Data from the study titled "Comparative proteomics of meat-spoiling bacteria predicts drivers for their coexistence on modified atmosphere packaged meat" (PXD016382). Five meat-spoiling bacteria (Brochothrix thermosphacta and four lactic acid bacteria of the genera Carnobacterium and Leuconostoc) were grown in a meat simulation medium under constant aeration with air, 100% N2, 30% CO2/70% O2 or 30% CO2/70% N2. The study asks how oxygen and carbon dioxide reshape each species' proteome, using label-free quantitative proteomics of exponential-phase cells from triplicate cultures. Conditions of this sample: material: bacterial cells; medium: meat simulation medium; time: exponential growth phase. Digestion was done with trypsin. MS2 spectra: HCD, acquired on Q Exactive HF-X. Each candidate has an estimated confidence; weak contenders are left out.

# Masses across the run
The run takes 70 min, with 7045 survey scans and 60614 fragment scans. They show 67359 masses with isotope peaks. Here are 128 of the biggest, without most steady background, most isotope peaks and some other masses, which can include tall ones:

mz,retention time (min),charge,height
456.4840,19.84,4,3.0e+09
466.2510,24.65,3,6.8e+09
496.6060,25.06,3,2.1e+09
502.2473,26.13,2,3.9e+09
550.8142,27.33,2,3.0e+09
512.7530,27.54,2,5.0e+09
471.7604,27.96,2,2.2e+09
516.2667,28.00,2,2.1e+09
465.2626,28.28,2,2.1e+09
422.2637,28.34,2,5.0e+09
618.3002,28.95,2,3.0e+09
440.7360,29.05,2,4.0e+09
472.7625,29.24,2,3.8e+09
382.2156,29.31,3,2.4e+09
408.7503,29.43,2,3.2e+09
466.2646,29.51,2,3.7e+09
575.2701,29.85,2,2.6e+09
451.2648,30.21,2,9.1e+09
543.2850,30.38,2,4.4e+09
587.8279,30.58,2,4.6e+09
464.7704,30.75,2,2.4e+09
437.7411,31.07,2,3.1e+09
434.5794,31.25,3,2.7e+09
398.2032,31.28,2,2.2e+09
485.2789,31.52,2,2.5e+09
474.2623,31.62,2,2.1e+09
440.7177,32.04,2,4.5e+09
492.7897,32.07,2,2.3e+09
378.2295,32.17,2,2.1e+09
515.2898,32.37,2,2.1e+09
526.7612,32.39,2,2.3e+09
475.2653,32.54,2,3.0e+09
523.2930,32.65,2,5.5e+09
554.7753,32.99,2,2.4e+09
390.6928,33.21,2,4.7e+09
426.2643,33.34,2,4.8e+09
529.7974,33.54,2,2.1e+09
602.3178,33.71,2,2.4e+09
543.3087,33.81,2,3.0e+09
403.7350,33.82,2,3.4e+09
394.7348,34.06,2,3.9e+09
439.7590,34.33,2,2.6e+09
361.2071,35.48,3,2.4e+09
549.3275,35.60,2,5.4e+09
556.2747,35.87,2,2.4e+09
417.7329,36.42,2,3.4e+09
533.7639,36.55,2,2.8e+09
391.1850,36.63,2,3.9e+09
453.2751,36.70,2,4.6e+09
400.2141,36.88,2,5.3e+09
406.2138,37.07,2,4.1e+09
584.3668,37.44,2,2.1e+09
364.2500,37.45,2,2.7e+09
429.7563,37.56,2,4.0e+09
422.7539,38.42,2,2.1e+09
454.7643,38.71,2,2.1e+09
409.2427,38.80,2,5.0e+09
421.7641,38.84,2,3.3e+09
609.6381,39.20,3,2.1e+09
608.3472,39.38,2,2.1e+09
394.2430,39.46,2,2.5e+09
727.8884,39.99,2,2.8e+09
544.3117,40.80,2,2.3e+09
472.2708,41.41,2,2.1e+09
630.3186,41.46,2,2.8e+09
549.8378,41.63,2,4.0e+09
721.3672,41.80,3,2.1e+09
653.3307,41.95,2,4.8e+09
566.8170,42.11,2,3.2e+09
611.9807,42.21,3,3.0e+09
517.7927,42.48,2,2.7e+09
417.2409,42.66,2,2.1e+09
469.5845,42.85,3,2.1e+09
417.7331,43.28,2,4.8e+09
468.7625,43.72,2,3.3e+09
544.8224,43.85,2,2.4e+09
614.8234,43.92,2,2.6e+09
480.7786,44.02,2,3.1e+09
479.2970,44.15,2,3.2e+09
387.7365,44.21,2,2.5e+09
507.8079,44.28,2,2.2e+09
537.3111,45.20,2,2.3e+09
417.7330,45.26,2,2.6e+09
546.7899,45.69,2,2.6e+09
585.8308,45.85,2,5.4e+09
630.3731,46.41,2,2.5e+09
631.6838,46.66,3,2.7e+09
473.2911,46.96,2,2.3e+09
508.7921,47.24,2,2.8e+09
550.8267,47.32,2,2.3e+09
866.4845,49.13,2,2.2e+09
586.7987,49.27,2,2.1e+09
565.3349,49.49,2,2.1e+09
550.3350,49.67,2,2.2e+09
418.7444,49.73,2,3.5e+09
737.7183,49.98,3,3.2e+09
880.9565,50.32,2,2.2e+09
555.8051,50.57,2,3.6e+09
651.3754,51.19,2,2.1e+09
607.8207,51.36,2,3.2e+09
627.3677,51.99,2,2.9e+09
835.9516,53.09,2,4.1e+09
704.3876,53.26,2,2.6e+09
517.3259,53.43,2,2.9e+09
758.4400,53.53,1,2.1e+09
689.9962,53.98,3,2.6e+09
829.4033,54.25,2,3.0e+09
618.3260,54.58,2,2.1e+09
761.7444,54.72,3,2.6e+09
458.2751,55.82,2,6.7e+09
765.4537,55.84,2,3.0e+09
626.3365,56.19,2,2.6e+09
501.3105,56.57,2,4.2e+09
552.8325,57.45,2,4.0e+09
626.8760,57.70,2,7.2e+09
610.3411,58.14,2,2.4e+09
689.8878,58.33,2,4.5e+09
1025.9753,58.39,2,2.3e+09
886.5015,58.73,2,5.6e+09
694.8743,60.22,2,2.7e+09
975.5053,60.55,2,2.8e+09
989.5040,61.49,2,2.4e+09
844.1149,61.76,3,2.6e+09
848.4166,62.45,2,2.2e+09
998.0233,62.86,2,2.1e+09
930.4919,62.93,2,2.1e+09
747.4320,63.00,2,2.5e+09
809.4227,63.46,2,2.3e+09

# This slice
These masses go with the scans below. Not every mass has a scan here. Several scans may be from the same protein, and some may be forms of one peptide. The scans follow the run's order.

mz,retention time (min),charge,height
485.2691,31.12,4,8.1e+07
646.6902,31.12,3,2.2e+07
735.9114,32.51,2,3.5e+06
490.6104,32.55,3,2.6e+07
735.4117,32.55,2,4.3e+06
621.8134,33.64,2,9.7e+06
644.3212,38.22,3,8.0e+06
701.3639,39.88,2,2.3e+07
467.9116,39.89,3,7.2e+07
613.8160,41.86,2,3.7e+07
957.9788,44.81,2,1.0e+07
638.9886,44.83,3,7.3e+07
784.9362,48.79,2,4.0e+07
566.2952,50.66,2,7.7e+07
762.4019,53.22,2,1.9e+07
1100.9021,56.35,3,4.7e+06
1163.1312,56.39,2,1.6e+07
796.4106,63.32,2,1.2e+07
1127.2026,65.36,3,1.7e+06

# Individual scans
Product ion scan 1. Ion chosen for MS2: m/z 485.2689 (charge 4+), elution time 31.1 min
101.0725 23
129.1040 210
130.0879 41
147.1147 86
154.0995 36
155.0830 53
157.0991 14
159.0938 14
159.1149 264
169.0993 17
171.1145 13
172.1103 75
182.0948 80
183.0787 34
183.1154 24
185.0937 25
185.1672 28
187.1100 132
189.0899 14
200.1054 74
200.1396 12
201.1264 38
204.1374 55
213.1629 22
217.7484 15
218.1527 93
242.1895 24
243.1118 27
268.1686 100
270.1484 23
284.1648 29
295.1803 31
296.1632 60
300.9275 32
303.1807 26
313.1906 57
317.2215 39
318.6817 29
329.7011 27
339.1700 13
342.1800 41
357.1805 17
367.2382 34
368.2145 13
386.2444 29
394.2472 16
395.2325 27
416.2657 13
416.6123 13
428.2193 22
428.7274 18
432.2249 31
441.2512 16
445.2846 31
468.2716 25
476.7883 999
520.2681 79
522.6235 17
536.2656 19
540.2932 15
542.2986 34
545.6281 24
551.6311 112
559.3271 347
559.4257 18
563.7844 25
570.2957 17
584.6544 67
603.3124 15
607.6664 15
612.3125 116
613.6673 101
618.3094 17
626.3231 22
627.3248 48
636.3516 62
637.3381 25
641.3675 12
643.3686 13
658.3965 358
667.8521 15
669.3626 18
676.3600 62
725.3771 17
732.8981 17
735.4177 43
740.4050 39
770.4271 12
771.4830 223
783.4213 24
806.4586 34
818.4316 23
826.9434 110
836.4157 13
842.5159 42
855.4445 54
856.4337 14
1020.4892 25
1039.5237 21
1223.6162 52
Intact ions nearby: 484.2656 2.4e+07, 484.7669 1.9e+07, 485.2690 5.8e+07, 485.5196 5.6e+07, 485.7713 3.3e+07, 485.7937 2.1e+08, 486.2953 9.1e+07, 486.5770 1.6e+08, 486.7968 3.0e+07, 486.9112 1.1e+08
Labelled peaks: a2 (159.1149) | y1-18 (129.1040) | b2 (187.1100) | y12(2+) (612.3125) | y16(3+) (551.6311) | y16(2+) (826.9434) | y18(3+) (613.6673) | b3-18 (268.1686) | y1 (147.1147) | y10(2+) (520.2681) | y17(3+) (584.6544) | y13(2+) (676.3600) | y2 (204.1374) | y8 (855.4445) | y12 (1223.6162) | y1-17 (130.0879) | y11(2+) (563.7844) | y15(2+) (783.4213) | y16-17(2+) (818.4316) | y8(2+) (428.2193) | y10 (1039.5237) | y14(2+) (732.8981) | y15(3+) (522.6235) | b2-18 (169.0993) | y13-17(2+) (667.8521) | y12-18(2+) (603.3124)
First choice: VSVSTIKPSPSPDRGPEGK, probability 99%
Likely interfering peptide: QAIVNQVAK (2+, m/z 485.79): b2 (200.1054) | y2 (218.1527) | b3 (313.1906) | y3 (317.2215) | y4 (445.2846) | y5 (559.3271) | y6 (658.3965) | y7 (771.4830) | y8 (842.5159)

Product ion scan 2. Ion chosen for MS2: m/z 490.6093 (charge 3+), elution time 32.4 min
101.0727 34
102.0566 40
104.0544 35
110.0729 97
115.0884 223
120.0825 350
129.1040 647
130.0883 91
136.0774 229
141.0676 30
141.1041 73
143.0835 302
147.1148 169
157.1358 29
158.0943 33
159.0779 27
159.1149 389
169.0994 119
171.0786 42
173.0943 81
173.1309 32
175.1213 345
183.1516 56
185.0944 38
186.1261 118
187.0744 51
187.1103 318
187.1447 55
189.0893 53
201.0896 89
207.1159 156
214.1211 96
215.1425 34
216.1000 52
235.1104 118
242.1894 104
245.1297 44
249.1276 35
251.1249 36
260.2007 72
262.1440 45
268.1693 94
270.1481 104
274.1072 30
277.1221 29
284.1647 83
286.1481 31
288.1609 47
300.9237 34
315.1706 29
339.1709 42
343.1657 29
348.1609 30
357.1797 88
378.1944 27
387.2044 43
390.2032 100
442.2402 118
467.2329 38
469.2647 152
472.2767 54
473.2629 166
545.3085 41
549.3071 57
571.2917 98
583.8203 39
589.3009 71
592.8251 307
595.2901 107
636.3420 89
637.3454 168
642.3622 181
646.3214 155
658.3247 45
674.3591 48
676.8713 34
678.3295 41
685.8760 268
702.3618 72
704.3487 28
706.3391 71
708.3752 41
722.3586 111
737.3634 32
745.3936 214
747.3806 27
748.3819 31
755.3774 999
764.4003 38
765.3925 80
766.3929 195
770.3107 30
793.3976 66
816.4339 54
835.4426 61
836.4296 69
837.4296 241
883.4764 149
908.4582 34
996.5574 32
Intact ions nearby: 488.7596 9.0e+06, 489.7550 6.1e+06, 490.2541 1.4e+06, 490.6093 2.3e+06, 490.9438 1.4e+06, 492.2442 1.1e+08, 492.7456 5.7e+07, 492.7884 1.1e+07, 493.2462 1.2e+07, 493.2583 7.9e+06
Relative to scan 1, this peptide measures about 468.24 Da lighter. The peaks in common include scan 1's b2. Moved by the same mass, divided by the ion's charge: scan 1's y8 to 387.2044 (y3 here), y10 to 571.2917 (y5 here), y10(2+) to 286.1481 (y5(2+) here), y12 to 755.3774 (y7 here), y12(2+) to 378.1944 (y7(2+) here).
Labelled peaks: y7 (755.3774) | a2 (159.1149) | y1 (175.1213) | b2 (187.1103) | y11(2+) (592.8251) | y13(2+) (685.8760) | y12(2+) (642.3622) | y8 (883.4764) | b2-18 (169.0994) | y8(2+) (442.2402) | internal VST-18 (270.1481) | y5 (571.2917) | b3-18 (268.1693) | y10(2+) (549.3071) | internal VST (288.1609) | y6 (658.3247) | y3 (387.2044) | y11-18(2+) (583.8203) | y13-18(2+) (676.8713) | y1-17 (158.0943) | y7-18 (737.3634) | y9 (996.5574) | y5(2+) (286.1481) | y7(2+) (378.1944)
First choice: VSVSTIKPSPSPDR, probability 99%

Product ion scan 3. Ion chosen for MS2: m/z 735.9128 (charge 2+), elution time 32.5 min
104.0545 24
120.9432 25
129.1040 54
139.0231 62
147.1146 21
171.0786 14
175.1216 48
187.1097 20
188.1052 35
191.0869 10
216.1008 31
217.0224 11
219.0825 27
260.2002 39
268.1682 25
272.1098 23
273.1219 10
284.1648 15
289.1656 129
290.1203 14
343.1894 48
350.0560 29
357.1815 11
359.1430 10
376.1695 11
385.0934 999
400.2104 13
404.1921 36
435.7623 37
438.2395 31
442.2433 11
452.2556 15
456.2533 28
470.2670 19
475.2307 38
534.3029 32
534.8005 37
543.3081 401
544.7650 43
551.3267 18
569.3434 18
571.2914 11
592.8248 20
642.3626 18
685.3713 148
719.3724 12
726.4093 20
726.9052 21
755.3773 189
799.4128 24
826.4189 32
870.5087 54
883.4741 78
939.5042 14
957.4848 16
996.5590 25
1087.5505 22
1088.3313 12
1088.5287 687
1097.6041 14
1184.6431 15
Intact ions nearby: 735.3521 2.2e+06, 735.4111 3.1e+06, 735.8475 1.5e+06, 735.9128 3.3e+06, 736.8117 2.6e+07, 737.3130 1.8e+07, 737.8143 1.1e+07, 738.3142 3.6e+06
Labelled peaks: y7 (755.3773) | y8 (883.4741) | y1 (175.1216) | b5-18 (456.2533) | b3-18 (268.1682) | y9 (996.5590) | parent-17(2+) (726.9052) | y11(2+) (592.8248) | parent-18(2+) (726.4093) | b2 (187.1097) | b6-18 (569.3434) | y12(2+) (642.3626) | y11 (1184.6431) | y10 (1097.6041) | y5 (571.2914) | y8(2+) (442.2433) | y2-17 (273.1219)
First choice: VSVSTIKPSPSPDR at M+1, probability 90%

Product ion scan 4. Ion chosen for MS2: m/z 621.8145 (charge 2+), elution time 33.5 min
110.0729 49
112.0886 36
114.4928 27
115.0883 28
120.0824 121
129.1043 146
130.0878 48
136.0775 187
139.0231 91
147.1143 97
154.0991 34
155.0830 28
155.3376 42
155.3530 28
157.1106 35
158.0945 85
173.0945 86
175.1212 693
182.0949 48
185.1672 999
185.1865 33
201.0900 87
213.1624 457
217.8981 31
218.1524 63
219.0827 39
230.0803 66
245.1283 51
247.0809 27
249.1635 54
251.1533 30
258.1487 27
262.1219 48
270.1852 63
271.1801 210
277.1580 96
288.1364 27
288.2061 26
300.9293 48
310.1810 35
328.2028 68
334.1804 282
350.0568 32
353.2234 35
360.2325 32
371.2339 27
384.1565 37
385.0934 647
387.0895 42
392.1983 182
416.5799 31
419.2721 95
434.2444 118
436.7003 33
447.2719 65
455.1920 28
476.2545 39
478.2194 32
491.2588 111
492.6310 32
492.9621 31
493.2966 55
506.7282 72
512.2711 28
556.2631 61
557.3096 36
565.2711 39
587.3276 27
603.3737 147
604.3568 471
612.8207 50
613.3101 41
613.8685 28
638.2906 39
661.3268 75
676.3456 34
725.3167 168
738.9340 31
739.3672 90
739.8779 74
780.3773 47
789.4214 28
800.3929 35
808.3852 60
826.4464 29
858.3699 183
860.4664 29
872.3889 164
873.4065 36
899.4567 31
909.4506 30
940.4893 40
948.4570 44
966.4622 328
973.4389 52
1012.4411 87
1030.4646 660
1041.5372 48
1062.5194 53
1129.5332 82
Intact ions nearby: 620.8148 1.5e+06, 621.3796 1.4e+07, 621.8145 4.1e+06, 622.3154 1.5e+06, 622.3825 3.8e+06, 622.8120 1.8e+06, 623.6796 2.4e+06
Labelled peaks: a2 (185.1672) | y10 (1030.4646) | b2 (213.1624) | y10-64 (966.4622) | y7 (725.3167) | y8 (872.3889) | y1-18 (129.1043) | immonium F (120.0824) | y1 (147.1143) | y11 (1129.5332) | y7-64 (661.3268) | y10-18(2+) (506.7282) | y2 (218.1524) | b3 (270.1852) | y11-18(2+) (556.2631) | y9 (973.4389) | y1-17 (130.0878) | y11(2+) (565.2711) | y6 (638.2906) | b4-18 (353.2234) | y8(2+) (436.7003) | y9-18(2+) (478.2194) | b6-18 (587.3276) | internal VGT (258.1487) | b4 (371.2339)
First choice: IVGTFSM[Oxidation]GSEAK, probability 99%

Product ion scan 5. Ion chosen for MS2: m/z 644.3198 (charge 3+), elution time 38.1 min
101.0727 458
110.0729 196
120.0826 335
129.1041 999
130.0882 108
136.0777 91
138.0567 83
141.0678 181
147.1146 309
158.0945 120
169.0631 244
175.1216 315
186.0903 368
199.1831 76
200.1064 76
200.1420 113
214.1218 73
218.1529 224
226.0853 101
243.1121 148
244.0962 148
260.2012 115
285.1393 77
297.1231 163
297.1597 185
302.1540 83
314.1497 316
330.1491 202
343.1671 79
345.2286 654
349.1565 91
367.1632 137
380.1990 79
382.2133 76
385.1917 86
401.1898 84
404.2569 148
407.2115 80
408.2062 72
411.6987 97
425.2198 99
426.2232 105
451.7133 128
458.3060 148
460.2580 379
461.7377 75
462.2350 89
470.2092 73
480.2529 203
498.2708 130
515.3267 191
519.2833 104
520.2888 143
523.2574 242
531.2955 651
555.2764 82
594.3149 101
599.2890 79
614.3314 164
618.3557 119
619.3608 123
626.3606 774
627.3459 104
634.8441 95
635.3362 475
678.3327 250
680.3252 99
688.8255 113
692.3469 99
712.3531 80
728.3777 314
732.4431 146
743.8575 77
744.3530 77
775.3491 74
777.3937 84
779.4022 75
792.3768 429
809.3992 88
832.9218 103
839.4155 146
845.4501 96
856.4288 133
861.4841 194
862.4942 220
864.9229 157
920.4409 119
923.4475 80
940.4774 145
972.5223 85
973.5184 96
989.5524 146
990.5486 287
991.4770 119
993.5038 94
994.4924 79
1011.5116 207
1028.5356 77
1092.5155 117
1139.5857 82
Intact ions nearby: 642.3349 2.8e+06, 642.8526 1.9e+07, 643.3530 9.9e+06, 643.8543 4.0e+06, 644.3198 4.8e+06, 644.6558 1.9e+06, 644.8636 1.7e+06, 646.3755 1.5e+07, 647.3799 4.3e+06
Labelled peaks: y3 (345.2286) | y5 (531.2955) | immonium Q (101.0727) | y7 (792.3768) | y4 (460.2580) | b2 (186.0903) | immonium F (120.0826) | b3 (314.1497) | y1 (175.1216) | y7-64 (728.3777) | y6 (678.3327) | b2-17 (169.0631) | b9 (1011.5116) | immonium H (110.0729) | y6-64 (614.3314) | b3-17 (297.1231) | y15-17(2+) (864.9229) | internal ADG (244.0962) | b7 (839.4155) | b8 (940.4774) | y8-18(2+) (451.7133) | a2 (158.0945) | y9 (991.4770) | y8 (920.4409) | y10 (1092.5155) | y12(2+) (688.8255) | y12-17(2+) (680.3252) | b6 (692.3469) | b7-17(2+) (411.6987) | b9-18 (993.5038) | b8-17(2+) (462.2350) | y14(2+) (809.3992) | b10 (1139.5857) | b8-17 (923.4475) | b9-17 (994.4924) | y13-17(2+) (744.3530) | y13-18(2+) (743.8575) | b8-18(2+) (461.7377) | y7-17 (775.3491)
First choice: ANQLQHFTAQNM[Oxidation]ADGLR, probability 99%

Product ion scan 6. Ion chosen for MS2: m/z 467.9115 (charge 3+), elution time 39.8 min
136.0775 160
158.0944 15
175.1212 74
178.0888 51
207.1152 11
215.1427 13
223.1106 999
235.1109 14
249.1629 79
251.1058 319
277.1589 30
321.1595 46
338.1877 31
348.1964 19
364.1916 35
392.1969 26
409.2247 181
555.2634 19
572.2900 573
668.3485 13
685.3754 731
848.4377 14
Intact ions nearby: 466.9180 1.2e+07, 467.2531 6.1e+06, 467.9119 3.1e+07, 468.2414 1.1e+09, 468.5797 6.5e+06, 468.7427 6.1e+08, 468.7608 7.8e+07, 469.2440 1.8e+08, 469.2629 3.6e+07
Labelled peaks: immonium Y (136.0775) | y1 (175.1212) | y1-17 (158.0944) | a2 (215.1427)
First choice: IEEIIEHAYER, probability 60%

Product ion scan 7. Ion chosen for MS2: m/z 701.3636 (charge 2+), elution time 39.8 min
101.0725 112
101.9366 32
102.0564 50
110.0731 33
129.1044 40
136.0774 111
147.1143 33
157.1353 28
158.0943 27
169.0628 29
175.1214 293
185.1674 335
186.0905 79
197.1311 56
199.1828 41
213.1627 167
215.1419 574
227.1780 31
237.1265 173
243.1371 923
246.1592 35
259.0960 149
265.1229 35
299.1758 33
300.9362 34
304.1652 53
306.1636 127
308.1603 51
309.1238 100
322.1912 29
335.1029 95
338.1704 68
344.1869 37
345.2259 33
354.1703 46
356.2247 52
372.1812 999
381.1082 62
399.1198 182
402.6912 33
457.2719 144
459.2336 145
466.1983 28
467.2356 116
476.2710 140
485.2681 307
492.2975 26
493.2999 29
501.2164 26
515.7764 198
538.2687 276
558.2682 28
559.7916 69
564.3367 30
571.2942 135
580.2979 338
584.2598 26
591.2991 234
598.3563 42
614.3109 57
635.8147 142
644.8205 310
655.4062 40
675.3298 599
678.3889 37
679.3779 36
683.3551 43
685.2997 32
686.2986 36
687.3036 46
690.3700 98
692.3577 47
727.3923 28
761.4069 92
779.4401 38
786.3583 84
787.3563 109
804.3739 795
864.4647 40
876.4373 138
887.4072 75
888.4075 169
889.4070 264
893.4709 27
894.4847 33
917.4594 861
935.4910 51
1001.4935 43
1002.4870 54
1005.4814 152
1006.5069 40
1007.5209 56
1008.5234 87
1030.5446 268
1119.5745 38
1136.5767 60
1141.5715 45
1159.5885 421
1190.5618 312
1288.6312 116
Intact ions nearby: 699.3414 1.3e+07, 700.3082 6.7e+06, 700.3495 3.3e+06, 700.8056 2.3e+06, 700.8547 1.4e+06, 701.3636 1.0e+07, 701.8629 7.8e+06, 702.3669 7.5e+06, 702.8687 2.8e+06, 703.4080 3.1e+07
Labelled peaks: b3 (372.1812) | b2 (243.1371) | y7 (917.4594) | y6 (804.3739) | y5 (675.3298) | a2 (215.1419) | y9 (1159.5885) | y9(2+) (580.2979) | y10(2+) (644.8205) | b4 (485.2681) | y1 (175.1214) | y4 (538.2687) | y8 (1030.5446) | y8(2+) (515.7764) | internal EE (259.0960) | y7(2+) (459.2336) | a4 (457.2719) | y10-18(2+) (635.8147) | y9-18(2+) (571.2942) | y3 (467.2356) | y10 (1288.6312) | immonium Y (136.0774) | y6-18 (786.3583) | y5(2+) (338.1704) | b10(2+) (614.3109) | y2 (304.1652) | internal EII (356.2247) | b8 (935.4910) | immonium E (102.0564) | parent-18(2+) (692.3577) | b3-18 (354.1703) | y9-18 (1141.5715) | b5 (598.3563) | internal II-28 (199.1828) | b7 (864.4647) | a3 (344.1869) | immonium H (110.0731) | y6(2+) (402.6912) | internal II (227.1780) | b6 (727.3923) | y1-17 (158.0943) | internal EHAY (501.2164)
First choice: IEEIIEHAYER, probability 99%

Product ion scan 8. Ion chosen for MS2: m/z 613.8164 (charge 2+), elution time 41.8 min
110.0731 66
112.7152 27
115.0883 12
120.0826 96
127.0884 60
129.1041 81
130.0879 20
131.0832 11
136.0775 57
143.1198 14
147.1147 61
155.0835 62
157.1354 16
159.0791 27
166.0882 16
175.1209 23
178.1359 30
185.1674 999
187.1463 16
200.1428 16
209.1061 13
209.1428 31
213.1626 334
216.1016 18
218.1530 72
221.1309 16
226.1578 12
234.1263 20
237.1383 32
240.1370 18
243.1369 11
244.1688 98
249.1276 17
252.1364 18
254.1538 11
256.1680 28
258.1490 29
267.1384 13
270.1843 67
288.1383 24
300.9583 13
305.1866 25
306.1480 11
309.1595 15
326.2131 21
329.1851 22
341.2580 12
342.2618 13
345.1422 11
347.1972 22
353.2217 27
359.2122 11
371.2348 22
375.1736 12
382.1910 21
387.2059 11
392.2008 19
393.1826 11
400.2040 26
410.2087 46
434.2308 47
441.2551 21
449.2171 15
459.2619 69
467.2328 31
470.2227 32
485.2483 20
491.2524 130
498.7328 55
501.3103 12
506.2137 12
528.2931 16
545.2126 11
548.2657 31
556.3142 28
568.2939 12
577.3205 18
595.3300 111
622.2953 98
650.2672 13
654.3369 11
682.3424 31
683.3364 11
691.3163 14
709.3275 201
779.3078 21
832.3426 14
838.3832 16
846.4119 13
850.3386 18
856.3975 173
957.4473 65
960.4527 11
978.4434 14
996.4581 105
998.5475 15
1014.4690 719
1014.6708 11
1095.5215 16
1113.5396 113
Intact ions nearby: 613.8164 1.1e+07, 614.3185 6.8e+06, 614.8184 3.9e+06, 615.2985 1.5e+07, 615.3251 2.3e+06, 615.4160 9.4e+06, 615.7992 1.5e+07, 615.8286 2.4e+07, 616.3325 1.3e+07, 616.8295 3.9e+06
Compared with scan 4, the neutral mass is about 16.00 Da lighter. Recurring here: scan 4's b2, b3, b4, y1 and y2. Shifted by that mass: scan 4's y6 to 622.2953, y7 to 709.3275, y8 to 856.3975, y9 to 957.4473, y10 to 1014.4690.
Labelled peaks: a2 (185.1674) | y10 (1014.4690) | b2 (213.1626) | y7 (709.3275) | y8 (856.3975) | y5 (491.2524) | y11 (1113.5396) | y10-18 (996.4581) | y6 (622.2953) | immonium F (120.0826) | y1-18 (129.1041) | y2 (218.1530) | b3 (270.1843) | y9 (957.4473) | y1 (147.1147) | y10-18(2+) (498.7328) | y4 (434.2308) | y9-18(2+) (470.2227) | y11-18(2+) (548.2657) | internal VGT (258.1490) | internal GT (159.0791) | b4-18 (353.2217) | internal GTF-18 (288.1383) | y3 (347.1972) | y3-18 (329.1851) | b4 (371.2348) | y1-17 (130.0879) | internal VGT-18 (240.1370) | internal TF (249.1276) | y11-18 (1095.5215) | y2-18 (200.1428) | internal TF-28 (221.1309) | y8-18 (838.3832) | y7-18 (691.3163) | internal GSEA (345.1422) | internal GTF (306.1480) | internal GT-28 (131.0832) | internal GTFS (393.1826)
First choice: IVGTFSMGSEAK, probability 99%

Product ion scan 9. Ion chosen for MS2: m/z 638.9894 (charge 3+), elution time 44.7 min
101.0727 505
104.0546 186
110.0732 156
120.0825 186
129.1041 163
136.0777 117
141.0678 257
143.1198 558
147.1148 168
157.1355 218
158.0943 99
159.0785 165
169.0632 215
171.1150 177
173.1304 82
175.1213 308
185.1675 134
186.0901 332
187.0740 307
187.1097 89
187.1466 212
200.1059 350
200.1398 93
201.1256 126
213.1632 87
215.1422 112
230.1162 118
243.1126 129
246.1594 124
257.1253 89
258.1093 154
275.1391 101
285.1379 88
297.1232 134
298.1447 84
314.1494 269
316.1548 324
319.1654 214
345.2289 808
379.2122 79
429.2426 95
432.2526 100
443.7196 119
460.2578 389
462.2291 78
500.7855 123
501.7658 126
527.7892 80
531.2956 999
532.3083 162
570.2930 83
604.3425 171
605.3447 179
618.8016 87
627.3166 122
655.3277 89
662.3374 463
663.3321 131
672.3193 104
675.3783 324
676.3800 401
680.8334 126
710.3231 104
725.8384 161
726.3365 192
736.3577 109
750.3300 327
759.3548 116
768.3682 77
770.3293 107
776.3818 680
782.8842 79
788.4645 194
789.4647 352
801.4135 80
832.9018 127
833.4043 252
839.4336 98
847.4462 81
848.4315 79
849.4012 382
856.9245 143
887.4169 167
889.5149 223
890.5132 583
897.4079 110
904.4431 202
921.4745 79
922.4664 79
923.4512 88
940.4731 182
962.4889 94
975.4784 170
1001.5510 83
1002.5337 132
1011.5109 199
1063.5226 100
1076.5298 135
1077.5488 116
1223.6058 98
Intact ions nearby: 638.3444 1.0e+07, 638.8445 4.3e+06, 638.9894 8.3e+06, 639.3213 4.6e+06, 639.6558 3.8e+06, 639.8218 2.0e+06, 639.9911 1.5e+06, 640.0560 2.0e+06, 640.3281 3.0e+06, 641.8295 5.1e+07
Relative to scan 5, this peptide measures about 15.99 Da lighter. Shared peaks include scan 5's b3, b7, b8, b9, y1, y3, y4 and y5. Moved by the same mass: scan 5's y6 to 662.3374, y7 to 776.3818, y8 to 904.4431, y9 to 975.4784, y10 to 1076.5298.
Labelled peaks: y5 (531.2956) | y3 (345.2289) | y7 (776.3818) | immonium Q (101.0727) | y6 (662.3374) | y4 (460.2578) | b2 (186.0901) | y1 (175.1213) | b3 (314.1494) | b2-17 (169.0632) | y8 (904.4431) | b9 (1011.5109) | immonium M (104.0546) | immonium F (120.0825) | b8 (940.4731) | y9 (975.4784) | y8-17 (887.4169) | immonium H (110.0732) | y15-17(2+) (856.9245) | y10 (1076.5298) | b3-17 (297.1232) | y12(2+) (680.8334) | b11(2+) (627.3166) | y8-18(2+) (443.7196) | y7-17 (759.3548) | y13-17(2+) (736.3577) | y12-17(2+) (672.3193) | a2 (158.0943) | b7 (839.4336) | y11 (1223.6058) | b8-17 (923.4512) | b11-17(2+) (618.8016) | b10(2+) (570.2930) | y14(2+) (801.4135) | b8-18 (922.4664) | internal LQH (379.2122) | b8-17(2+) (462.2291)
First choice: ANQLQHFTAQNMADGLR, probability 99%
Likely interfering peptide: ADAQTLATALGDK (2+, m/z 637.84): y1 (147.1148) | b2 (187.0740) | b3 (258.1093) | y3 (319.1654) | y4 (432.2526) | y6 (604.3425) | y7 (675.3783) | y8 (788.4645) | y9 (889.5149)

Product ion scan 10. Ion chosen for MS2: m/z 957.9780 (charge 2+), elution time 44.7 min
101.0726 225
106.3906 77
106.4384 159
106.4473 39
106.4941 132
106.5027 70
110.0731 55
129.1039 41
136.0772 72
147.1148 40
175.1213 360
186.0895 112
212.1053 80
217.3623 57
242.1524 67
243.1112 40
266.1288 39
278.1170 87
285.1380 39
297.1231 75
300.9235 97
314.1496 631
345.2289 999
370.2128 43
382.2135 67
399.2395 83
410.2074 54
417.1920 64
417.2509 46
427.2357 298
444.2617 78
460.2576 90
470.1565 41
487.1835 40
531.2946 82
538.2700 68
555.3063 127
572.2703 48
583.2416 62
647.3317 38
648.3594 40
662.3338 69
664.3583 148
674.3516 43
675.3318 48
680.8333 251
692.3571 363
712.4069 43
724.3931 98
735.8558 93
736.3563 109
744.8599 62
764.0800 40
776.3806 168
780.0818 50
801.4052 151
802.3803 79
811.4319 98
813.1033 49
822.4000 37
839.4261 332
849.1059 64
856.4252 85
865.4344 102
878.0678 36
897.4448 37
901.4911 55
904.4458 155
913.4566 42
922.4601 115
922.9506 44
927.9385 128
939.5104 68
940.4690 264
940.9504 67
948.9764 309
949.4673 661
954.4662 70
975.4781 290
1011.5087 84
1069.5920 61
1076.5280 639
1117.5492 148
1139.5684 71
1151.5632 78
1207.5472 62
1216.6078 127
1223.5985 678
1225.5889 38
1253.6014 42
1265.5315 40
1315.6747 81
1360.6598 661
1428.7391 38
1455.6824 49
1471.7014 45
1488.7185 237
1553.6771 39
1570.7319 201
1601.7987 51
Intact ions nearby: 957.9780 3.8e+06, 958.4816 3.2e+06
Same neutral mass as scan 9, in a different charge state and at about the same time. The peaks in common include scan 9's y6, y7, y8, y9, y10, y11, y12(2+) and y14(2+).
Labelled peaks: y3 (345.2289) | y11 (1223.5985) | y12 (1360.6598) | parent-17(2+) (949.4673) | y10 (1076.5280) | b3 (314.1496) | b6 (692.3571) | y1 (175.1213) | b7 (839.4261) | parent-18(2+) (948.9764) | b4 (427.2357) | y9 (975.4781) | b8 (940.4690) | y12(2+) (680.8333) | y13 (1488.7185) | immonium Q (101.0726) | b14 (1570.7319) | y7 (776.3806) | y8 (904.4458) | y14(2+) (801.4052) | a6 (664.3583) | y16(2+) (922.4601) | b2 (186.0895) | y13-17(2+) (736.3563) | y15(2+) (865.4344) | a7 (811.4319) | y13-18(2+) (735.8558) | y4 (460.2576) | y15-18(2+) (856.4252) | b9 (1011.5087) | a4 (399.2395) | y5 (531.2946) | b3-17 (297.1231) | b10 (1139.5684) | y6 (662.3338) | b5-17 (538.2700) | internal QL (242.1524) | y13(2+) (744.8599) | immonium H (110.0731) | b4-17 (410.2074) | y14 (1601.7987) | b6-17 (675.3318) | y13-17 (1471.7014) | b6-18 (674.3516) | internal QLQ (370.2128) | y16-18(2+) (913.4566) | internal NQ (243.1112) | internal HF (285.1380) | internal QH (266.1288) | b7-17 (822.4000)
First choice: ANQLQHFTAQNMADGLR, probability 99%

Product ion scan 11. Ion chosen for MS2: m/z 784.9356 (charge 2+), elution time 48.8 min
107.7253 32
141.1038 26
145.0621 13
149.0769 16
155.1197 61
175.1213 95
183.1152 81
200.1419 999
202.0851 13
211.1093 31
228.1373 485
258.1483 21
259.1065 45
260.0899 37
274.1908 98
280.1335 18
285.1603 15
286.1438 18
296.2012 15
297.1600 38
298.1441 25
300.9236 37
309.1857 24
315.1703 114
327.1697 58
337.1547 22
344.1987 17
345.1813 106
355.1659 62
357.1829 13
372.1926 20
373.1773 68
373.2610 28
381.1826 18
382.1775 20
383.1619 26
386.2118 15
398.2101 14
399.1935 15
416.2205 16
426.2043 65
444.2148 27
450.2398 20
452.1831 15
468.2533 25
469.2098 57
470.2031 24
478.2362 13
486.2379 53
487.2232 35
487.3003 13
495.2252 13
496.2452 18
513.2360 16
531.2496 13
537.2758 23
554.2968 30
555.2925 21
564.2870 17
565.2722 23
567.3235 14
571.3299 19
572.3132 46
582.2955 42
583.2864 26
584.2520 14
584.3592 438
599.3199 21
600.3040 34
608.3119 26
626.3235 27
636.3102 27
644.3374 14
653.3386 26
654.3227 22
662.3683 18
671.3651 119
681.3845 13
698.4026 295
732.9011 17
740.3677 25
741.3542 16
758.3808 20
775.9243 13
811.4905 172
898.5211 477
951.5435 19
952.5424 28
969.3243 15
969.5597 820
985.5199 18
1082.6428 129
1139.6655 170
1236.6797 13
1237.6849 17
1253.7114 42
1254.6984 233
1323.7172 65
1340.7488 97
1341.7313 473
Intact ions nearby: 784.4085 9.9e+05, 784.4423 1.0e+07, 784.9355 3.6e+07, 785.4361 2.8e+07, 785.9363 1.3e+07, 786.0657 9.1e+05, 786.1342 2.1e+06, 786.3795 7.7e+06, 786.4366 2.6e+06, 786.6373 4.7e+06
Labelled peaks: a2 (200.1419) | y9 (969.5597) | b2 (228.1373) | y8 (898.5211) | y13 (1341.7313) | y5 (584.3592) | y6 (698.4026) | y12 (1254.6984) | y7 (811.4905) | y11 (1139.6655) | y10 (1082.6428) | y13(2+) (671.3651) | b3 (315.1703) | y2 (274.1908) | y1 (175.1213) | internal ISN[Deamidated]G (373.1773) | y13-18 (1323.7172) | b5-18 (469.2098) | a6 (572.3132) | b6-18 (582.2955) | b3-18 (297.1600) | internal SN[Deamidated]G (260.0899) | b5 (487.2232) | b6 (600.3040) | b2-17 (211.1093) | y3 (373.2610) | y9-17 (952.5424) | b6-17 (583.2864) | b7-18 (653.3386) | b3-17 (298.1441) | b8-18 (740.3677) | b7-17 (654.3227) | b8 (758.3808) | y9-18 (951.5435) | y13-18(2+) (662.3683) | internal N[Deamidated]GI (286.1438) | y12-18 isotope (1237.6849) | b8-17 (741.3542) | parent-18(2+) (775.9243) | y6-17 (681.3845) | y4 (487.3003) | y12-18 (1236.6797) | internal N[Deamidated]GIA (357.1829)
First choice: NISN[Deamidated]GIASLNPNVVR, probability 99%

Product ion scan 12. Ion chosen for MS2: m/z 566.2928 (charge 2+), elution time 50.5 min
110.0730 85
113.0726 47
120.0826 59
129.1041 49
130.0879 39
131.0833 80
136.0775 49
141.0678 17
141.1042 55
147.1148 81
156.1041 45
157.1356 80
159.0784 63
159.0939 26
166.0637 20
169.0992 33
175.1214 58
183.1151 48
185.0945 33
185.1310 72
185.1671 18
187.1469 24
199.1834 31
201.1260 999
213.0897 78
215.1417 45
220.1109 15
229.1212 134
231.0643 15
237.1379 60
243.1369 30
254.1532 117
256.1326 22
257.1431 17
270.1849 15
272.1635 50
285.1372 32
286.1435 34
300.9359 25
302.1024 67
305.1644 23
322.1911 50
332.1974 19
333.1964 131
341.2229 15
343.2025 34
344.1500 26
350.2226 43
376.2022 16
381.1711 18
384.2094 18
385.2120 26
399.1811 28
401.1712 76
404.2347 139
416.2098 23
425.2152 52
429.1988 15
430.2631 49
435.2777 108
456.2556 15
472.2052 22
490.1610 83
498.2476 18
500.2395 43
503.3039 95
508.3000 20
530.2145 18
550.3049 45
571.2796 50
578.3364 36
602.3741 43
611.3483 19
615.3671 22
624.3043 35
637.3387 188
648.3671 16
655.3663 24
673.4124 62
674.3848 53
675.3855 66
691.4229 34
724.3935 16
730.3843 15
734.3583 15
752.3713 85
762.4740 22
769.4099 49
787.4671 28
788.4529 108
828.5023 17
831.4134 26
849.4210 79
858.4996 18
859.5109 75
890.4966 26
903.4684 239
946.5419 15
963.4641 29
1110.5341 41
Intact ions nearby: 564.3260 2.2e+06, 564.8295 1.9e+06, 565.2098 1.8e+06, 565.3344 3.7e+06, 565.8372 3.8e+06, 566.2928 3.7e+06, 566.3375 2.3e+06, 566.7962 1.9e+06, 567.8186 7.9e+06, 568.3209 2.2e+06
Labelled peaks: a2 (201.1260) | y8 (903.4684) | y3 (404.2347) | b2 (229.1212) | y2 (333.1964) | y4 (503.3039) | y1 (147.1148) | internal DDAV (401.1712) | internal DDA (302.1024) | y6 (673.4124) | y1-18 (129.1041) | y5 (602.3741) | y1-17 (130.0879) | internal DAV (286.1435) | internal DAVV (385.2120) | immonium W (159.0939) | b3 (344.1500) | b5 (530.2145) | internal AVVA (341.2229) | internal AVV (270.1849)
First choice: DIDDAVVAWK, probability 99%
Likely interfering peptide: ALSPAIFVQGK (2+, m/z 565.84): b2 (185.1310) | b3 (272.1635) | y3 (332.1974) | y5 (578.3364) | y6 (691.4229) | y8 (859.5109) | y9 (946.5419)

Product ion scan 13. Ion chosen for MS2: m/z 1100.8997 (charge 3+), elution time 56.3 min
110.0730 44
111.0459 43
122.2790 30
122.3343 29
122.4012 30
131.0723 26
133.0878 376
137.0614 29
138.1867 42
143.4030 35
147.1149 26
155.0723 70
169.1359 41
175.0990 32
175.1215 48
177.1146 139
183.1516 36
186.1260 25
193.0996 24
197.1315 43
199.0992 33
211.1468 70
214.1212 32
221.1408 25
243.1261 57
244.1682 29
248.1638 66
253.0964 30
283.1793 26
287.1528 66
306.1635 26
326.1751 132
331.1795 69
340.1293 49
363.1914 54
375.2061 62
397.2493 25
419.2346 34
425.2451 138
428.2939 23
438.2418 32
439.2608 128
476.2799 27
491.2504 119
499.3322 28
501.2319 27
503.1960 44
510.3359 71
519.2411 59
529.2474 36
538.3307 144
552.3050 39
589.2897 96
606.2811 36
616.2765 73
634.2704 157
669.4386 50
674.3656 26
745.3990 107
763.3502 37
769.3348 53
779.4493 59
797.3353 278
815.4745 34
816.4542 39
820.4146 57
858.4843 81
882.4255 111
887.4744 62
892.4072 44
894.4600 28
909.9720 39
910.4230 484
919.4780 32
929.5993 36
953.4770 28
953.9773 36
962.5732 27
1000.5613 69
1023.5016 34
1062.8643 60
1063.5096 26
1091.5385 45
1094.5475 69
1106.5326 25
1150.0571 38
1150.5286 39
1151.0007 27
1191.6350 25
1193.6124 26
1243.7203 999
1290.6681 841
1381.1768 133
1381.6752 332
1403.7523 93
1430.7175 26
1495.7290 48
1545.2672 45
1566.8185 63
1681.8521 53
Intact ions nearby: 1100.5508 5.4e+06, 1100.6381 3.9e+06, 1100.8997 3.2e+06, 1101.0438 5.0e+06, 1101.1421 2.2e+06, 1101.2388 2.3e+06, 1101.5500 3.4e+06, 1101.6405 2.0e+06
Labelled peaks: b23(2+) (1290.6681) | y25(2+) isotope (1381.6752) | b5 (538.3307) | internal PVEV (425.2451) | y25(2+) (1381.1768) | internal PVE (326.1751) | b4 (439.2608) | y5 (491.2504) | a5 (510.3359) | b2 (211.1468) | parent-17(3+) (1094.5475) | y2 (248.1638) | y8 (820.4146) | y3 (363.1914) | a2 (183.1516) | y6 (606.2811) | y9 (919.4780) | y1 (147.1149) | y26(2+) (1430.7175)
First choice: IPVEVPESEWAGREDITEQTLVTIDGADTK at M+2, probability 85%; or IPVEVPESEWAGREDITEQ[Deamidated]TLVTIDGADTK at M+1, probability 5%
Deamidation and a 13C precursor both add about 1 Da.

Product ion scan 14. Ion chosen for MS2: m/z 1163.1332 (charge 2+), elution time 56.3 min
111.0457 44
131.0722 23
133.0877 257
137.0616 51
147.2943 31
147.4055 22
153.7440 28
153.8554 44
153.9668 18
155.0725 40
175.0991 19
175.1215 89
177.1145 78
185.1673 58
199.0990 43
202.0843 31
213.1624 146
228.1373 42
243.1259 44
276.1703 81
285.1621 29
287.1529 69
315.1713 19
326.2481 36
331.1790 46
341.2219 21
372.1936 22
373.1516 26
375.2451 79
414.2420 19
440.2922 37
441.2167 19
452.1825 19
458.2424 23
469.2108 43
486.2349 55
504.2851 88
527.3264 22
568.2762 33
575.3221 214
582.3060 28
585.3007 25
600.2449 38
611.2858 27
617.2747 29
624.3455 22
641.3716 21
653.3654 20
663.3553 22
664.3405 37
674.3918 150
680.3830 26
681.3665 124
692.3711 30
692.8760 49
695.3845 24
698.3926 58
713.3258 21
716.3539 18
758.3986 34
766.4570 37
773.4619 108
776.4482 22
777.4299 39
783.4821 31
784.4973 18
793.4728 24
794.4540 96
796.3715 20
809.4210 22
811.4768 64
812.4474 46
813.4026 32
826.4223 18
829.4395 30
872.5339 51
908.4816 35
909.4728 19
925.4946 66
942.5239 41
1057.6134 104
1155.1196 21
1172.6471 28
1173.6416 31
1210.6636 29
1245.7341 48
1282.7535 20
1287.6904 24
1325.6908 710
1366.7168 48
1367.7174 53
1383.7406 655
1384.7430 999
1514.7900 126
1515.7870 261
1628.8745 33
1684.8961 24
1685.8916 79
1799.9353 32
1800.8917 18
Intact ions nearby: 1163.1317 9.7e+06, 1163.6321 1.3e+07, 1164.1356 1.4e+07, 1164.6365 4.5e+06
Labelled peaks: y13 isotope (1384.7430) | y13 (1383.7406) | y5 (575.3221) | y6 (674.3918) | b2 (213.1624) | y14 (1514.7900) | b7-17 (681.3665) | y7 (773.4619) | y10 (1057.6134) | b8-17 (794.4540) | y1 (175.1215) | y4 (504.2851) | y2 (276.1703) | b9-17 (925.4946) | b8 (811.4768) | a2 (185.1673) | b7 (698.3926) | y13-17 isotope (1367.7174) | y8 (872.5339) | y13(2+) isotope (692.8760) | y13-17 (1366.7168) | b9 (942.5239) | b4 (440.2922) | b3 (326.2481) | a8 (783.4821) | y11 isotope (1173.6416) | y13(2+) (692.3711) | internal NGL (285.1621) | y11 (1172.6471) | internal PNDGQV (611.2858) | internal NSNG (373.1516) | b7-18 (680.3830) | y16 (1684.8961) | b8-18 (793.4728) | b5 (527.3264) | b6-17 (624.3455) | internal SNGL (372.1936) | internal LIN (341.2219) | b6 (641.3716) | internal INS (315.1713)
First choice: VLINSNGLMPNDGQVVVAEVTR, probability 99%

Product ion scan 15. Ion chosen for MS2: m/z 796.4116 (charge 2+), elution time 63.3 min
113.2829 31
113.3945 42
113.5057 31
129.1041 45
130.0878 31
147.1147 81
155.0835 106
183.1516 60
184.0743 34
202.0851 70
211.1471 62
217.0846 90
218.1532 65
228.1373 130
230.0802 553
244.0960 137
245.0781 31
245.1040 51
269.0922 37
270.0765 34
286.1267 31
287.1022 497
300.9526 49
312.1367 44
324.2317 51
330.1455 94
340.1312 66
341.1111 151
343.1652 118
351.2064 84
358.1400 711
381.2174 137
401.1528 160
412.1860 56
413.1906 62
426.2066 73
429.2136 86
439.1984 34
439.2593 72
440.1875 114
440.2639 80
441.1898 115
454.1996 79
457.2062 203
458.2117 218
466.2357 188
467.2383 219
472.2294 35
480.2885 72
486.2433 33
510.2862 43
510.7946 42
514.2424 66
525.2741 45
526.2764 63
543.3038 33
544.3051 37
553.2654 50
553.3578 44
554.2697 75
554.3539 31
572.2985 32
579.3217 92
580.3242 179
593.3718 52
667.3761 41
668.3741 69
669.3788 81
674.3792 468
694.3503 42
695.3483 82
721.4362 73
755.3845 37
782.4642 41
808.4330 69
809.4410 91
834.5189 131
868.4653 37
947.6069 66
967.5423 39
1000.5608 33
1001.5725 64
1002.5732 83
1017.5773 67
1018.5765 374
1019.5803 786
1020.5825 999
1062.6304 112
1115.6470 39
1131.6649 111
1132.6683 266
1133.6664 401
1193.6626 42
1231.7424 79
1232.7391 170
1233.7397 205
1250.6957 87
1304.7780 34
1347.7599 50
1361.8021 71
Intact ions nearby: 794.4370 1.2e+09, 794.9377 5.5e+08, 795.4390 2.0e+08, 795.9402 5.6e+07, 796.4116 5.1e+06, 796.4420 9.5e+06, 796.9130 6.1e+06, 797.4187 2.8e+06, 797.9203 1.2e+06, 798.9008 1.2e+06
Labelled peaks: y12(2+) (674.3792) | y3 (381.2174) | y7 (834.5189) | y9 (1062.6304) | a2 (217.0846) | y11 (1250.6957) | y1 (147.1147) | y6 (721.4362) | y4 (480.2885) | y8 (947.6069) | y2 (218.1532) | y5 (593.3718) | y12 (1347.7599) | y1-18 (129.1041) | y10 (1193.6626) | b2 (245.0781) | y1-17 (130.0878)
First choice: DEPGMDILQIVYAK, probability 90%

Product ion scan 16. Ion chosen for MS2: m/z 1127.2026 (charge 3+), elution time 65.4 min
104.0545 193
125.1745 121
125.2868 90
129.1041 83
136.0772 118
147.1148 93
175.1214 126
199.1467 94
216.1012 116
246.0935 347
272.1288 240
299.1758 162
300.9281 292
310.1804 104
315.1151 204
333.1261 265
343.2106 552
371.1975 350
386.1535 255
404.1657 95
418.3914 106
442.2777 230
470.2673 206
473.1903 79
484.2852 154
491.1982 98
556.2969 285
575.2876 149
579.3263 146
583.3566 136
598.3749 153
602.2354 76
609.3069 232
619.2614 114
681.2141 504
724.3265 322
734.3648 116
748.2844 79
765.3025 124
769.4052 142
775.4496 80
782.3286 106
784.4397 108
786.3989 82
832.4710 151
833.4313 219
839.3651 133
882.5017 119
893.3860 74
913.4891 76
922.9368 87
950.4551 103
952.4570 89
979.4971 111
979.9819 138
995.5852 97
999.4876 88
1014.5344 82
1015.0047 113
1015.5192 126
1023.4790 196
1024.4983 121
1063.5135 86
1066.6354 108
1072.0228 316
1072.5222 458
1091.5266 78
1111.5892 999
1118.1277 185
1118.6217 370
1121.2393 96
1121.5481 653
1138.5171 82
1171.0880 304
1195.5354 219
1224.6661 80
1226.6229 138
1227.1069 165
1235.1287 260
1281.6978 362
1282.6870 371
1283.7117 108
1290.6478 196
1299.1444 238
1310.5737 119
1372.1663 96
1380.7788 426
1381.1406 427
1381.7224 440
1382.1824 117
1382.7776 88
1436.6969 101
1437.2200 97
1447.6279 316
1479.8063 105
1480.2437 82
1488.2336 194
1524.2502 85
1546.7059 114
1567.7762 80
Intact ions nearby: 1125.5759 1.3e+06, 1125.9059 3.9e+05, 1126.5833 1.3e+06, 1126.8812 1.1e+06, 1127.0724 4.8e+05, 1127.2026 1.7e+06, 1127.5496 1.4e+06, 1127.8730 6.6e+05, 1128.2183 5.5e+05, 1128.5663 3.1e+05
Labelled peaks: y21(2+) (1121.5481) | y20(2+) isotope (1072.5222) | b2 (246.0935) | y6 (724.3265) | y20(2+) (1072.0228) | y13 (1447.6279) | y22(2+) (1171.0880) | b3 (333.1261) | y23(2+) (1235.1287) | b4-18 (386.1535) | y24(2+) (1299.1444) | y5 (609.3069) | y11 (1195.5354) | b3-18 (315.1151) | y24-17(2+) (1290.6478) | y9 (1023.4790) | y27(2+) (1488.2336) | immonium M (104.0545) | internal NAL (299.1758) | y23-17(2+) (1226.6229) | y7 (839.3651) | b7-17 (765.3025) | y12 (1310.5737) | immonium Y (136.0772) | b6 (619.2614) | y14 (1546.7059) | y19(2+) (1015.0047) | b7 (782.3286) | y2 (310.1804) | b5 (491.1982) | y25-17(2+) (1372.1663) | b4 (404.1657) | y1 (147.1148) | y8 (952.4570) | y17(2+) (922.9368) | y20-17(2+) (1063.5135) | y1-18 (129.1041) | y10 (1138.5171) | b5-18 (473.1903) | b6-17 (602.2354)
First choice: MNSASQYQQVVNALNALVHDGDALDDNGQYK at M+1, probability 90%; or MNSASQYQ[Deamidated]QVVNALNALVHDGDALDDNGQYK, probability 5%
Deamidation and a 13C precursor both add about 1 Da.

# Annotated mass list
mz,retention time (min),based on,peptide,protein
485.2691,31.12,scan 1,VSVSTIKPSPSPDRGPEGK,rnr
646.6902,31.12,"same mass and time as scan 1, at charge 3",VSVSTIKPSPSPDRGPEGK,rnr
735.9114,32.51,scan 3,VSVSTIKPSPSPDR at M+1,rnr
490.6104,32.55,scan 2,VSVSTIKPSPSPDR,rnr
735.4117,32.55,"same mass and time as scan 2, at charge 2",VSVSTIKPSPSPDR,rnr
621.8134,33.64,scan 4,IVGTFSM[Oxidation]GSEAK,rnr
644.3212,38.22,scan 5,ANQLQHFTAQNM[Oxidation]ADGLR,rnr
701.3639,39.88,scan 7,IEEIIEHAYER,rnr
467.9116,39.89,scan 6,IEEIIEHAYER (uncertain),"rnr, if the peptide is right"
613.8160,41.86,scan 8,IVGTFSMGSEAK,rnr
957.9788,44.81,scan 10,ANQLQHFTAQNMADGLR,rnr
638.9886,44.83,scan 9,ANQLQHFTAQNMADGLR,rnr
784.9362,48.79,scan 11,NISN[Deamidated]GIASLNPNVVR,rnr
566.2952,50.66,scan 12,DIDDAVVAWK,rnr
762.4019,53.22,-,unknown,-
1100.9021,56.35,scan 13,IPVEVPESEWAGREDITEQTLVTIDGADTK at M+2,rnr
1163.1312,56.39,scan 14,VLINSNGLMPNDGQVVVAEVTR,rnr
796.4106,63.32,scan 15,DEPGMDILQIVYAK,rnr
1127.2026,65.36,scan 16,MNSASQYQQVVNALNALVHDGDALDDNGQYK at M+1,a variant or close relative of rnr

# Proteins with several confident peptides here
- Scans 1, 2, 3, 4, 5, 7, 8, 9, 10, 11, 12, 13, 14, 15 and 16: 11 peptides of Ribonuclease R (rnr, A0A9Q3XT72) or of its close relatives. Scan 6 may belong here too.